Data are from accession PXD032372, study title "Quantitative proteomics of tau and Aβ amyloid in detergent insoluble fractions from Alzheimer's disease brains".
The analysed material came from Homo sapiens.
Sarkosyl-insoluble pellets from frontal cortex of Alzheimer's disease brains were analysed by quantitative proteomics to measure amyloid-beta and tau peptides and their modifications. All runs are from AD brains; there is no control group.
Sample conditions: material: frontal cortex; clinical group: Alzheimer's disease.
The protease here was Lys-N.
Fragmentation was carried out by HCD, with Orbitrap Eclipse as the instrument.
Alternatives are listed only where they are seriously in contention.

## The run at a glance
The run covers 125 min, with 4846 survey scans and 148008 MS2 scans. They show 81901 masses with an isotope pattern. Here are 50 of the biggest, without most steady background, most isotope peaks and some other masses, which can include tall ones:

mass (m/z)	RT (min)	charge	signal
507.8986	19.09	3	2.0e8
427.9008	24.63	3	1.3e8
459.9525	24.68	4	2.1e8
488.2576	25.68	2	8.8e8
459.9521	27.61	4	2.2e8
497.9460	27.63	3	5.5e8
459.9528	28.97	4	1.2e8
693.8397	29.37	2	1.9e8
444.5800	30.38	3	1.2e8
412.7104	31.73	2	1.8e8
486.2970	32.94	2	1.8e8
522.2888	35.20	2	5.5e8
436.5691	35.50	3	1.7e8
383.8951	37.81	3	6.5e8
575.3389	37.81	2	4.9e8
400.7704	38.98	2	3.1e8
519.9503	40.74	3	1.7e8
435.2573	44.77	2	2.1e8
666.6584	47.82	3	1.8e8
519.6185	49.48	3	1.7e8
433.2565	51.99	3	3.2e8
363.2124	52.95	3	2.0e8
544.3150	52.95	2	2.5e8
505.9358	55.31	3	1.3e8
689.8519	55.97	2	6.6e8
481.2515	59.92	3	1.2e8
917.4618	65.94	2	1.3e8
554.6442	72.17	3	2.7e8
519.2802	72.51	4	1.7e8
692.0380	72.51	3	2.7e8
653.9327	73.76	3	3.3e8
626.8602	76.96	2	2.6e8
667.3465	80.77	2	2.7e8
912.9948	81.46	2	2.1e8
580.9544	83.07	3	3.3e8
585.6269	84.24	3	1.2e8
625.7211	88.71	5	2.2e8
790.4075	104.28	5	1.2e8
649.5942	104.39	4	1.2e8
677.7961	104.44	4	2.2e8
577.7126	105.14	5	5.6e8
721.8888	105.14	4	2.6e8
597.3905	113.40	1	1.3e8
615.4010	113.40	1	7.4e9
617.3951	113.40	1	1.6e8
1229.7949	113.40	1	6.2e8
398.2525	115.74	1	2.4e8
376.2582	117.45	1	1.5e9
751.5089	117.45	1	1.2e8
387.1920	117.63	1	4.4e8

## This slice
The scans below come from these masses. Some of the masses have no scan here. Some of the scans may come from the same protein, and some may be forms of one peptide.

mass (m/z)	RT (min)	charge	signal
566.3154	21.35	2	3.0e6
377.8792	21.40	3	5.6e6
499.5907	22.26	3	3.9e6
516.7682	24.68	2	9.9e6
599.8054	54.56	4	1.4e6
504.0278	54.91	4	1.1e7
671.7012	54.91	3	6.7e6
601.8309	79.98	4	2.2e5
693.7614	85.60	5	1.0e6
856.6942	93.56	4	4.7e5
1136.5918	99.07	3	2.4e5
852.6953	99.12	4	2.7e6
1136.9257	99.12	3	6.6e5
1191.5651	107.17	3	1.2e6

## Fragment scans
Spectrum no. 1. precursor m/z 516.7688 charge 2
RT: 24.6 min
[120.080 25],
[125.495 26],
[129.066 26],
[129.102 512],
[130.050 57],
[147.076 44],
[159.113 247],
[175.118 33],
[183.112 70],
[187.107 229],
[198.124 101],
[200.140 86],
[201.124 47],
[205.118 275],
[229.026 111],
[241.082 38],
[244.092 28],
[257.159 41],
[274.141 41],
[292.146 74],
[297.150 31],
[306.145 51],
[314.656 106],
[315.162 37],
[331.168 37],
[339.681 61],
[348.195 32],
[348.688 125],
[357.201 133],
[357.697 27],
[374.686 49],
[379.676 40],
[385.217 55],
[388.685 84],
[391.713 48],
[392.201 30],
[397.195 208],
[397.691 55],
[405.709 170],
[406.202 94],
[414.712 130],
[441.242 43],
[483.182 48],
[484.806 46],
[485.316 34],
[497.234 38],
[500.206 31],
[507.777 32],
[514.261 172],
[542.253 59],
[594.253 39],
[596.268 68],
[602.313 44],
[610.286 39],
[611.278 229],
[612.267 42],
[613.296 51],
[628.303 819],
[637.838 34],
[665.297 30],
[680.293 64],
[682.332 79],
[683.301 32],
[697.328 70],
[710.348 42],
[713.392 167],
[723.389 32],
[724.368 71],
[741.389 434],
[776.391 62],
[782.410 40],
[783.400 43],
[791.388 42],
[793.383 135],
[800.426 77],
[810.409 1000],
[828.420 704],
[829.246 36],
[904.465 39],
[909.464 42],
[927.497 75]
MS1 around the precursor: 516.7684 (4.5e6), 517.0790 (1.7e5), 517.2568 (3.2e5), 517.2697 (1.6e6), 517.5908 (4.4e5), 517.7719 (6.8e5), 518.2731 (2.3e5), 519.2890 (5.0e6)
Annotated peaks: 129.07 = int AG; 183.11 = b2-NH3; 187.11 = y2-H2O; 200.14 = b2; 201.12 = int IS; 205.12 = y2; 244.09 = int EN; 257.16 = b3; 274.14 = y3-H2O; 292.15 = y3; 306.15 = b6-NH3++; 314.66 = b6++; 385.22 = b4; 405.71 = b8-H2O++; 406.20 = b8-NH3++; 414.71 = b8++; 497.23 = b5-NH3; 514.26 = b5; 610.29 = b6-H2O; 611.28 = b6-NH3; 628.30 = b6; 713.39 = a7; 723.39 = b7-H2O; 724.37 = b7-NH3; 741.39 = b7; 776.39 = y7; 800.43 = a8; 810.41 = b8-H2O; 828.42 = b8; 909.46 = b9-H2O; 927.50 = b9
Candidate: KAGQENISVS (very high)

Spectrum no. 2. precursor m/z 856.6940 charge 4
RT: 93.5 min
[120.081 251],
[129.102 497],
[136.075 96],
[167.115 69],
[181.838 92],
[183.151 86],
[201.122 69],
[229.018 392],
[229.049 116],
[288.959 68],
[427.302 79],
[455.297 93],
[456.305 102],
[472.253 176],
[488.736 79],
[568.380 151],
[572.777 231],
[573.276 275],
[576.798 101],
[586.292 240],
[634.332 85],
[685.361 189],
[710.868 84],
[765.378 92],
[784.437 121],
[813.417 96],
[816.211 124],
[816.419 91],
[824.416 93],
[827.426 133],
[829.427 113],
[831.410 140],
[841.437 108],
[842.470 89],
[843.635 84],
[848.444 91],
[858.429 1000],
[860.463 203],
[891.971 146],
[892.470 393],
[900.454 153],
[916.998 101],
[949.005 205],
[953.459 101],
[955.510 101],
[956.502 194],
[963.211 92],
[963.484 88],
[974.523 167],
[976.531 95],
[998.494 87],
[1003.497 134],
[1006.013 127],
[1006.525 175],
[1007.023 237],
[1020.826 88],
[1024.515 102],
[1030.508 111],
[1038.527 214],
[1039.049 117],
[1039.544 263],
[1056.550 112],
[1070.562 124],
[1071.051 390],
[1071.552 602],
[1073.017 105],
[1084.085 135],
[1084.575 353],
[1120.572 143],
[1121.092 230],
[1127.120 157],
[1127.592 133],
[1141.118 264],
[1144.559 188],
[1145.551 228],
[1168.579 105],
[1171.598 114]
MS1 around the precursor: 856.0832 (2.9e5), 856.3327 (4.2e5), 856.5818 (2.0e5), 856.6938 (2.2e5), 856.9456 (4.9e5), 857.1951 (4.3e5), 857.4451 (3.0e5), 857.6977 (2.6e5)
Annotated peaks: 427.30 = a5; 455.30 = b5; 472.25 = y4; 568.38 = b6; 572.78 = y10++; 573.28 = y10++ isotope; 586.29 = y5; 634.33 = b13-NH3++; 685.36 = y6; 813.42 = y7; 891.97 = y16++; 892.47 = b18++; 900.45 = y8; 955.51 = b10; 1006.01 = y18++; 1070.56 = y19++; 1084.09 = b21++; 1084.58 = b11; 1144.56 = y10; 1168.58 = b12-NH3
Candidate: KGVGIISEGNETVEDIAARLNIPM(+15.99)SQVNPREA (high)

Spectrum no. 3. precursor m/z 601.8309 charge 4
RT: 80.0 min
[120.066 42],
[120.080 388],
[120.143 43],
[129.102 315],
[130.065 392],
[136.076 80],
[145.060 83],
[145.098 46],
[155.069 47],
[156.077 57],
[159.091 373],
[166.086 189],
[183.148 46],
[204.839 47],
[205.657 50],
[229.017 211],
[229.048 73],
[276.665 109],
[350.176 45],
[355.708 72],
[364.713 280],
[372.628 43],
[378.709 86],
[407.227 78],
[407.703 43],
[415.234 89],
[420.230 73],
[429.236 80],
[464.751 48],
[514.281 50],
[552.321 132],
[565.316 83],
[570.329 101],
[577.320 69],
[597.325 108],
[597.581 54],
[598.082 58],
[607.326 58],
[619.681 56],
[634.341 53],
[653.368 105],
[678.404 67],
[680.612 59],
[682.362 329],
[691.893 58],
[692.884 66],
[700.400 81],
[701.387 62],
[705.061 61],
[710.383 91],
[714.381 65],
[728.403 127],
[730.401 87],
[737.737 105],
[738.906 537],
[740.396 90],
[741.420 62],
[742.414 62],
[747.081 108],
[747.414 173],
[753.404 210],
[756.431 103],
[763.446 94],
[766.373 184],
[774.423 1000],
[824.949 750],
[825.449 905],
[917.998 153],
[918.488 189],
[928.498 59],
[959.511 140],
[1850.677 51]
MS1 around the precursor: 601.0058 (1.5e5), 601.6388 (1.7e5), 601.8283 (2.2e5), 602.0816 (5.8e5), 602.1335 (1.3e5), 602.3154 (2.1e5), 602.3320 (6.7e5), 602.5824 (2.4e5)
Annotated peaks: 120.08 = Imm-F; 159.09 = Imm-W; 166.09 = y1; 276.67 = b5-H2O++; 378.71 = b6++; 420.23 = b7-H2O++; 429.24 = b7++; 464.75 = b8++; 552.32 = b5-H2O; 570.33 = b5; 597.33 = prec-H2O++++; 597.58 = prec-NH3++++; 634.34 = b11-NH3++; 682.36 = y12++; 730.40 = y13-NH3++; 738.91 = y13++; 747.08 = b20+++; 747.41 = b20+++ isotope; 763.45 = b14++; 766.37 = y6; 774.42 = y14++; 824.95 = y15++; 825.45 = y15++ isotope; 918.00 = y16++; 928.50 = b8; 959.51 = y17-H2O++
Candidate: KRSPTWTALSRIAGLC(+57.02)NRAVF (high)

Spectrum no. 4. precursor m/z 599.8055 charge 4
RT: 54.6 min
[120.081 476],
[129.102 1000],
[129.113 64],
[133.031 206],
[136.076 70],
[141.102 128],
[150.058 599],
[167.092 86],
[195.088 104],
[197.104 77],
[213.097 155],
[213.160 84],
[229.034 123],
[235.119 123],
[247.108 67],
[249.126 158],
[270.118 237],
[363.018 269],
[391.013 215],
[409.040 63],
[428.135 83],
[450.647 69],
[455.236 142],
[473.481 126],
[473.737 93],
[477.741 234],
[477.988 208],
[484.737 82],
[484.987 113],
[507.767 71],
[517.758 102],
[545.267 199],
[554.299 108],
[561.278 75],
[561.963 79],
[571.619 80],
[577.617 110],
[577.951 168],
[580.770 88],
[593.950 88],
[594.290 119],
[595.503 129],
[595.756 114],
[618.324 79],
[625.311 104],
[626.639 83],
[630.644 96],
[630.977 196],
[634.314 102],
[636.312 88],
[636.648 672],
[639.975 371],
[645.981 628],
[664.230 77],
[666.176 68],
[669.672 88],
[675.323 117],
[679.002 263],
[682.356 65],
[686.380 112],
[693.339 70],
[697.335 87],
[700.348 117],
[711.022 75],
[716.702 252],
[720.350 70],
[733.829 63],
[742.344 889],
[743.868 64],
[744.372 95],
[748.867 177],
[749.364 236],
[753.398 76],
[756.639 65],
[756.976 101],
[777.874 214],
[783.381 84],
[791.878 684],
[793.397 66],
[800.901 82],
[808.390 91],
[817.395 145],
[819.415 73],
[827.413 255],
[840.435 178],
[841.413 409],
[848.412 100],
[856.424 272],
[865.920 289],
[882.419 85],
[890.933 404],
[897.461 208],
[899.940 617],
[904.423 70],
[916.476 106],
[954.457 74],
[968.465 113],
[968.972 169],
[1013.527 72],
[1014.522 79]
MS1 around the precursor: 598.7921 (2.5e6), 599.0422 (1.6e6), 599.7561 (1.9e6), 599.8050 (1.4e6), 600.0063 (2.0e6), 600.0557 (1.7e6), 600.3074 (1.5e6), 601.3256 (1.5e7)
Annotated peaks: 129.11 = Imm-R; 136.08 = Imm-Y; 150.06 = y1; 249.13 = y2; 645.98 = b16+++; 679.00 = b17+++; 700.35 = b11++; 716.70 = b18+++; 743.87 = b12++; 744.37 = b12++ isotope; 783.38 = b13-H2O++; 856.42 = b14++; 890.93 = b15-H2O++; 899.94 = b15++; 968.47 = b16++; 968.97 = b16++ isotope
Candidate: KYQLSIHEREDSPQSHVLVM (high)

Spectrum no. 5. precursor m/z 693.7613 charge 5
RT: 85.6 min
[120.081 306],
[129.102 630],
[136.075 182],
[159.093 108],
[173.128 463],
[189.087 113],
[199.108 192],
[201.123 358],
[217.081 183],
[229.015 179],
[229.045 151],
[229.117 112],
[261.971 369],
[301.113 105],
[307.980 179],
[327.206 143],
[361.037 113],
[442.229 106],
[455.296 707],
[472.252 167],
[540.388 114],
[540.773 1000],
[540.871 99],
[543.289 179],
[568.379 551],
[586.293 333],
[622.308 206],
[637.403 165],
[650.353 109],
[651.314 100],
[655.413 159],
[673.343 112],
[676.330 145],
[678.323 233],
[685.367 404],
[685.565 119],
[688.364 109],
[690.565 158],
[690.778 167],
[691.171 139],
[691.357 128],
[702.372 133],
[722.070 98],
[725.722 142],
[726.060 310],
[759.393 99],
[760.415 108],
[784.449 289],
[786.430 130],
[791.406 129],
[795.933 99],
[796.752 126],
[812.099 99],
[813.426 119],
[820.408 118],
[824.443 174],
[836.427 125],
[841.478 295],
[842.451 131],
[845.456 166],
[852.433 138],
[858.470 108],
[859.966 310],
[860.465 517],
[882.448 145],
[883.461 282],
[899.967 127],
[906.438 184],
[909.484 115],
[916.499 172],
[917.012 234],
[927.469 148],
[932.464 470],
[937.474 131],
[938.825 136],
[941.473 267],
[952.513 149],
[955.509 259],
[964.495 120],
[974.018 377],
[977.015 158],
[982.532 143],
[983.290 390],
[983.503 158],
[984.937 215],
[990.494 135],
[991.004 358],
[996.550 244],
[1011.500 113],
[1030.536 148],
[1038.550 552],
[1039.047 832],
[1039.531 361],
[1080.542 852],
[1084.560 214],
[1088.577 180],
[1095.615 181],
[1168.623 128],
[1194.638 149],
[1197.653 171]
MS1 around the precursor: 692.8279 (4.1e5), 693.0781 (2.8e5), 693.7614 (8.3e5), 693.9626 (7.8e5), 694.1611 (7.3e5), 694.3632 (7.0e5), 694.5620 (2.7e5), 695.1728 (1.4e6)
Annotated peaks: 455.30 = b5; 472.25 = y4; 540.39 = a6; 568.38 = b6; 586.29 = y5; 637.40 = b7-H2O; 655.41 = b7; 685.37 = y6; 784.45 = b8; 812.10 = b23+++; 813.43 = y7; 824.44 = b9-NH3; 841.48 = b9; 882.45 = y8-H2O; 927.47 = b26+++; 937.47 = y25+++; 955.51 = b10; 990.49 = b19-NH3++; 1084.56 = b11
Candidate: KGVGIISEGNETVE(+57.02)DIAARLNIPMSQVNPREA (very low); or KGVGIISEGNETVEDIAARLNIPM(+57.02)SQVNPREA (very low); or KGVGIISEGNETVED(+57.02)IAARLNIPMSQVNPREA (very low)
The fragments leave the site open.

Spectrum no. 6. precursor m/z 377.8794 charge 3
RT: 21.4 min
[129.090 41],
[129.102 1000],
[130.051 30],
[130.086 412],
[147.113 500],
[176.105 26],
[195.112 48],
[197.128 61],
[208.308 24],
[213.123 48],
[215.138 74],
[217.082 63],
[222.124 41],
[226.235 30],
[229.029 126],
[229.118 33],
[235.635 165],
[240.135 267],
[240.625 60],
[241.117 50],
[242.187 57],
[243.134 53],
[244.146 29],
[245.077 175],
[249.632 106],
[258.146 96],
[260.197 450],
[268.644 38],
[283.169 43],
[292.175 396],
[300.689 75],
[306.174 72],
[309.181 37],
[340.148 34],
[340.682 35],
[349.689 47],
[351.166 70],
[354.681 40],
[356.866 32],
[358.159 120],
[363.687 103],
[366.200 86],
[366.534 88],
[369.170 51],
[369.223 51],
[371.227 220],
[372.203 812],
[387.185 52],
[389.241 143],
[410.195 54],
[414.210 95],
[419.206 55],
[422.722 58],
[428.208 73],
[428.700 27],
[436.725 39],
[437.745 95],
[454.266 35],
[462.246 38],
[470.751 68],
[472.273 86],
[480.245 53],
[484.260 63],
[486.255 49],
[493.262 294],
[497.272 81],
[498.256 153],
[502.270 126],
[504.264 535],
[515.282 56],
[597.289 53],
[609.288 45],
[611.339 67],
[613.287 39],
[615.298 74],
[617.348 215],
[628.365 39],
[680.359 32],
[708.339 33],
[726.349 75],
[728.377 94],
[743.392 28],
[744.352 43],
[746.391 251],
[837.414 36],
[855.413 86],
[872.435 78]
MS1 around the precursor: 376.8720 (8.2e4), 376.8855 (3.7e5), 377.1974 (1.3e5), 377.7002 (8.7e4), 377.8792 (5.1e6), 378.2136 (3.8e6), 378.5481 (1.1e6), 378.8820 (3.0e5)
Annotated peaks: 129.10 = y1-H2O; 130.09 = y1-NH3; 147.11 = y1; 215.14 = int EL-CO; 217.08 = int DE-CO; 229.12 = int LD; 240.14 = b2-H2O; 241.12 = b2-NH3; 242.19 = y2-H2O; 243.13 = int EL; 245.08 = int DE; 249.63 = b4-NH3++; 258.15 = b2; 260.20 = y2; 306.17 = b5-NH3++; 309.18 = y5++; 340.15 = int ELD-H2O; 358.16 = int ELD; 363.69 = b6-NH3++; 371.23 = y3-H2O; 372.20 = b6++; 387.19 = int EKE; 389.24 = y3; 428.21 = b7-NH3++; 436.73 = b7++; 437.75 = y7++; 484.26 = b8-H2O++; 486.26 = y4-H2O; 493.26 = b8++; 497.27 = b4-H2O; 498.26 = b4-NH3; 502.27 = y8++; 504.26 = y4; 515.28 = b4; 611.34 = b5-NH3; 617.35 = y5; 628.37 = b5; 728.38 = y6-H2O; 743.39 = b6; 746.39 = y6; 855.41 = b7-NH3; 872.44 = b7
Candidate: KEKELDELK (very high)

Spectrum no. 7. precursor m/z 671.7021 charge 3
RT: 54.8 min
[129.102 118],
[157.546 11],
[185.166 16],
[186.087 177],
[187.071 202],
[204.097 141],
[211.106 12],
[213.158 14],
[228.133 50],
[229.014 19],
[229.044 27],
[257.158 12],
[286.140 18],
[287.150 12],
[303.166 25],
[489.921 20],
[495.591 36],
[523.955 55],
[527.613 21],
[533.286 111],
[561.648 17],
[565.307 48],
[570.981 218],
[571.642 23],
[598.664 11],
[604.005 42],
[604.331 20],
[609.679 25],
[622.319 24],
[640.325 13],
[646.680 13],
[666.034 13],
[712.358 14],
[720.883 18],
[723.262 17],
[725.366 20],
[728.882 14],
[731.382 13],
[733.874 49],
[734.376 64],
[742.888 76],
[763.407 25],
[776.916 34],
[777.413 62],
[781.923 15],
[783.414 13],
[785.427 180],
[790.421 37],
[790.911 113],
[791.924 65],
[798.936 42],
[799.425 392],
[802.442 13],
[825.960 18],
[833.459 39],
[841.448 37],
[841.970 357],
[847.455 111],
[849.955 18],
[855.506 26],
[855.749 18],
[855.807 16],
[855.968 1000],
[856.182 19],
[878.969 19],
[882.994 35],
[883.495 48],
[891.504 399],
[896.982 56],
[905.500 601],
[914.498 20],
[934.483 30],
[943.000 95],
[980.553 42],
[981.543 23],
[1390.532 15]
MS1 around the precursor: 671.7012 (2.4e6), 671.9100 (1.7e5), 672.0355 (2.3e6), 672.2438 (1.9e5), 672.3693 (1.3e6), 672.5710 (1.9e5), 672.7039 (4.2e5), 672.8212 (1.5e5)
Annotated peaks: 185.17 = int LV-CO; 186.09 = y2-H2O; 187.07 = y2-NH3; 204.10 = y2; 213.16 = int LV; 228.13 = int VQ; 257.16 = b3; 286.14 = y3-NH3; 303.17 = y3; 640.33 = b11-NH3++; 733.87 = b13-H2O++; 734.38 = b13-NH3++; 742.89 = b13++; 790.42 = b14-H2O++; 790.91 = b14-NH3++; 799.43 = b14++; 847.46 = b15-NH3++; 855.97 = b15++; 878.97 = y15++; 896.98 = b16-NH3++; 905.50 = b16++; 914.50 = y16++; 934.48 = y17-NH3++; 943.00 = y17++; 980.55 = b9
Candidate: KGAPERILDRC(+57.02)STILVQG (high)

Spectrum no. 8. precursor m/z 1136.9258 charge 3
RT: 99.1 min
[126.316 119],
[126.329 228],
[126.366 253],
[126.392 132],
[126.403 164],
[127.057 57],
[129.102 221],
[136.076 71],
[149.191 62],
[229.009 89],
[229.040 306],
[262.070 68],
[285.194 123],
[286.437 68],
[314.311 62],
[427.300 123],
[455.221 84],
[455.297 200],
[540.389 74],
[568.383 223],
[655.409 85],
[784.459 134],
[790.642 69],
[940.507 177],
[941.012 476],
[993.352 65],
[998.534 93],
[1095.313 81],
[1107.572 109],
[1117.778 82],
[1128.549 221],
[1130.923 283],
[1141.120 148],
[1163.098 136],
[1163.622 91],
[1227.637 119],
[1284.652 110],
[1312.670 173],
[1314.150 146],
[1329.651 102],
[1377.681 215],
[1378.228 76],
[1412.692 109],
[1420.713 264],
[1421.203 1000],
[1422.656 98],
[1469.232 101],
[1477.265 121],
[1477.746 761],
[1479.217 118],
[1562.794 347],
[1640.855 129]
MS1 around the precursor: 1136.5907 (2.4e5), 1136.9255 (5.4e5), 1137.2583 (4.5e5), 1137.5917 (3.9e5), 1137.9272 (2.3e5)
Relative to scan 2, the neutral mass is about 14.99 Da lighter. Shared peaks include that scan's b5 and b6. Shifted by that mass, divided by the ion's charge: scan 2's y18++ to 998.53.
Annotated peaks: 285.19 = b3; 455.22 = y4-NH3; 455.30 = b5; 540.39 = a6; 568.38 = b6; 655.41 = b7; 784.46 = b8; 941.01 = y17++; 998.53 = y18++; 1128.55 = y10; 1130.92 = prec-H2O+++; 1141.12 = b22++; 1163.10 = y21++; 1227.64 = y22++; 1284.65 = y23++; 1377.68 = y25++; 1412.69 = y26-NH3++; 1421.20 = y26++; 1469.23 = b28++; 1477.75 = y27++; 1562.79 = y29++; 1640.86 = y31++
Candidate: KGVGIISEGNETVEDIAARLN(+0.98)IPMSQVNPREA (moderate)

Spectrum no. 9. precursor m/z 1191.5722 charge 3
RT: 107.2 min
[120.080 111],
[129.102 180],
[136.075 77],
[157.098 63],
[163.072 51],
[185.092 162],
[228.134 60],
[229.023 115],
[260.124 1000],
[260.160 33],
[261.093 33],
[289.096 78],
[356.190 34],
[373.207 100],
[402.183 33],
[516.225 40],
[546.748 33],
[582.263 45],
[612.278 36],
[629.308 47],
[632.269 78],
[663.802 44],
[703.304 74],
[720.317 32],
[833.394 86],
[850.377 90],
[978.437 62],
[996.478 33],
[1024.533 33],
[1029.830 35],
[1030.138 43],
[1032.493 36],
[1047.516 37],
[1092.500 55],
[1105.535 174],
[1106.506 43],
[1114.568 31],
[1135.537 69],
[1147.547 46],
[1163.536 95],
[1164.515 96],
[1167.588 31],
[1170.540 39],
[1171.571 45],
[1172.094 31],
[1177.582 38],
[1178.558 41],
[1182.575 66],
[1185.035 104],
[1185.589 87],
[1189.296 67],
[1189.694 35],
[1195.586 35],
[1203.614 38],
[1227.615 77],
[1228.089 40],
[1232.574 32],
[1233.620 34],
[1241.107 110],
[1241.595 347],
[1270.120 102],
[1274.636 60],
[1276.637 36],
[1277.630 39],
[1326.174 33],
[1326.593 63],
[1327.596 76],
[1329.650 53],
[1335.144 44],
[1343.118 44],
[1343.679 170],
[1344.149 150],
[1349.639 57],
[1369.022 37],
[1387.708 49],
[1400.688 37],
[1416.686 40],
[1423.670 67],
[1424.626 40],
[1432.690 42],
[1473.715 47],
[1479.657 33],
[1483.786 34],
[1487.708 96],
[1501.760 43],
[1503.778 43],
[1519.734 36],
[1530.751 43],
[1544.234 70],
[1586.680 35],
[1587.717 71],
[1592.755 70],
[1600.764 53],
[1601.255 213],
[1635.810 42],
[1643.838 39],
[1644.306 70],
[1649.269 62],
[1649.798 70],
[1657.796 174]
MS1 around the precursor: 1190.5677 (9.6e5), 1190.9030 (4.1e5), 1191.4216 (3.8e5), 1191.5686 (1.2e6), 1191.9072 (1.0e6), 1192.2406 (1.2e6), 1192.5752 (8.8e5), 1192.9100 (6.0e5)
Annotated peaks: 120.08 = Imm-F; 136.08 = Imm-Y; 163.07 = y2; 228.13 = int LGG; 260.12 = y3; 373.21 = y4; 402.18 = int C(+57.02)QL; 516.23 = int C(+57.02)QLN; 546.75 = b9++; 582.26 = b10++; 632.27 = b5; 663.80 = b11++; 703.30 = b6; 720.32 = b12-H2O++; 850.38 = b7; 978.44 = b8; 1092.50 = y10; 1163.54 = b10; 1185.59 = prec-H2O+++; 1232.57 = b22-NH3++; 1241.11 = b22++; 1326.59 = b11; 1327.60 = b11 isotope; 1343.12 = b24++; 1519.73 = y28-H2O++; 1586.68 = b13; 1592.76 = y29++; 1600.76 = b28++; 1649.27 = y30-H2O++; 1649.80 = y30-NH3++
Candidate: KEMQDAFQNAYMELGGLGERVLGFC(+57.02)QLNLPSG (high)

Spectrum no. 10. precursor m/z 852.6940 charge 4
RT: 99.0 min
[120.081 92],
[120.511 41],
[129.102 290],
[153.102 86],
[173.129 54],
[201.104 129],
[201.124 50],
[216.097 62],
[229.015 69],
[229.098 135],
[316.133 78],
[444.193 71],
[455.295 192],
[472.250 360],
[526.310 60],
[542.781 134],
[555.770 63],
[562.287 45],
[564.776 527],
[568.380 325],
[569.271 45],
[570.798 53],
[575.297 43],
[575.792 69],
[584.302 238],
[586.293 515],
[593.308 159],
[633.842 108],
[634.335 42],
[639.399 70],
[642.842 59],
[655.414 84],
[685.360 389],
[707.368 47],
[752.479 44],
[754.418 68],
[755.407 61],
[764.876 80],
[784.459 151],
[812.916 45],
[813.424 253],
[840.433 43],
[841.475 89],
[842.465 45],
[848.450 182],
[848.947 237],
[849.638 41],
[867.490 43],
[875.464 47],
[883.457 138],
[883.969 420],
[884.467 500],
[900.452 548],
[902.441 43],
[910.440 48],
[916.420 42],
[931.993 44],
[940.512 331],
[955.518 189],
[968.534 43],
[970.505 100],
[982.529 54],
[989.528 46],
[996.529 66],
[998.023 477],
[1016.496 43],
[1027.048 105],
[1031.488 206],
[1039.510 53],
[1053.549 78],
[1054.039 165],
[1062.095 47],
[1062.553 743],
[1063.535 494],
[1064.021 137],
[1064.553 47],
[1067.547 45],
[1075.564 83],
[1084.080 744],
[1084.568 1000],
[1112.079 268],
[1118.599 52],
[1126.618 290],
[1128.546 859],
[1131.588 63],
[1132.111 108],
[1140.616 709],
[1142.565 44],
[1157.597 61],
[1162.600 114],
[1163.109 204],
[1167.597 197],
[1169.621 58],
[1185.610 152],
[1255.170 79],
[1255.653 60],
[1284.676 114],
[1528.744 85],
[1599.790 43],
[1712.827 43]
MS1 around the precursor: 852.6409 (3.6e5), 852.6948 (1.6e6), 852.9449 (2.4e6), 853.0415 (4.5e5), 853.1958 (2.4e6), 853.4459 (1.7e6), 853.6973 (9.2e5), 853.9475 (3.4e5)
Against scan 2, this peptide measures about 16.00 Da lighter. The peaks in common include scan 2's b6, b10, b11, y4, y5, y6, y7 and y8. Moved by the same mass, divided by the ion's charge: that scan's y10 to 1128.55, y10++ to 564.78, y16++ to 883.97, y18++ to 998.02, y19++ to 1062.55.
Annotated peaks: 173.13 = int IS-CO; 201.10 = int PM-CO; 201.12 = int IS; 216.10 = int SQ; 229.10 = int PM; 316.13 = int PMS; 444.19 = int PMSQ; 455.30 = b5; 472.25 = y4; 542.78 = b11++; 555.77 = y10-H2O++; 564.78 = y10++; 568.38 = b6; 569.27 = y5-NH3; 584.30 = b12-H2O++; 586.29 = y5; 593.31 = b12++; 633.84 = b13-H2O++; 634.34 = b13-NH3++; 642.84 = b13++; 655.41 = b7; 685.36 = y6; 707.37 = b14++; 764.88 = b15++; 784.46 = b8; 813.42 = y7; 841.48 = b9; 848.45 = y15++; 848.95 = y15++ isotope; 883.46 = b18-H2O++; 883.97 = y16++; 884.47 = y16++ isotope; 900.45 = y8; 931.99 = y17-NH3++; 940.51 = y17++; 955.52 = b10; 970.51 = b19++; 998.02 = y18++; 1027.05 = b20++; 1031.49 = y9; 1053.55 = y19-H2O++; 1054.04 = y19-NH3++; 1062.55 = y19++; 1075.56 = b21-NH3++; 1084.57 = b11; 1112.08 = y20++; 1128.55 = y10; 1140.62 = b22++; 1162.60 = y21++; 1163.11 = y21++ isotope; 1167.60 = b12-H2O; 1185.61 = b12; 1284.68 = b13; 1528.74 = b15
Candidate: KGVGIISEGNETVEDIAARLNIPMSQVNPREA (very high)

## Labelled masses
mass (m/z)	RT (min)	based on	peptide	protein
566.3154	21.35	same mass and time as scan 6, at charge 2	KEKELDELK	ATP1A2
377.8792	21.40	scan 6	KEKELDELK	ATP1A2
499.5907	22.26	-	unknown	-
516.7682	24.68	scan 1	KAGQENISVS	ATP1A2
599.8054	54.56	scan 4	KYQLSIHEREDSPQSHVLVM	ATP1A2
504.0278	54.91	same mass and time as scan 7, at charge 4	KGAPERILDRC(+57.02)STILVQG	ATP1A2
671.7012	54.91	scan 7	KGAPERILDRC(+57.02)STILVQG	ATP1A2
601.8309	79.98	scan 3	KRSPTWTALSRIAGLC(+57.02)NRAVF	ATP1A2
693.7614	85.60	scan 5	KGVGIISEGNETVE(+57.02)DIAARLNIPMSQVNPREA (only a guess)	ATP1A2, if the peptide is right
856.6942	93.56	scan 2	KGVGIISEGNETVEDIAARLNIPM(+15.99)SQVNPREA	ATP1A2
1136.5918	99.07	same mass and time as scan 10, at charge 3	KGVGIISEGNETVEDIAARLNIPMSQVNPREA	ATP1A2
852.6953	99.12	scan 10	KGVGIISEGNETVEDIAARLNIPMSQVNPREA	ATP1A2
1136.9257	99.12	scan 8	KGVGIISEGNETVEDIAARLN(+0.98)IPMSQVNPREA (uncertain)	ATP1A2, if the peptide is right
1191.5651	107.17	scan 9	KEMQDAFQNAYMELGGLGERVLGFC(+57.02)QLNLPSG	ATP1A2

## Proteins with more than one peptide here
- Scans 1, 2, 3, 4, 6, 7, 9 and 10: 7 peptides of Sodium/potassium-transporting ATPase subunit alpha-2 (ATP1A2, P50993). These scans cover residues 26-34, 411-441, 485-522, 529-560 and 626-657 of its 1020 residues. Scans 5 and 8 may belong here too.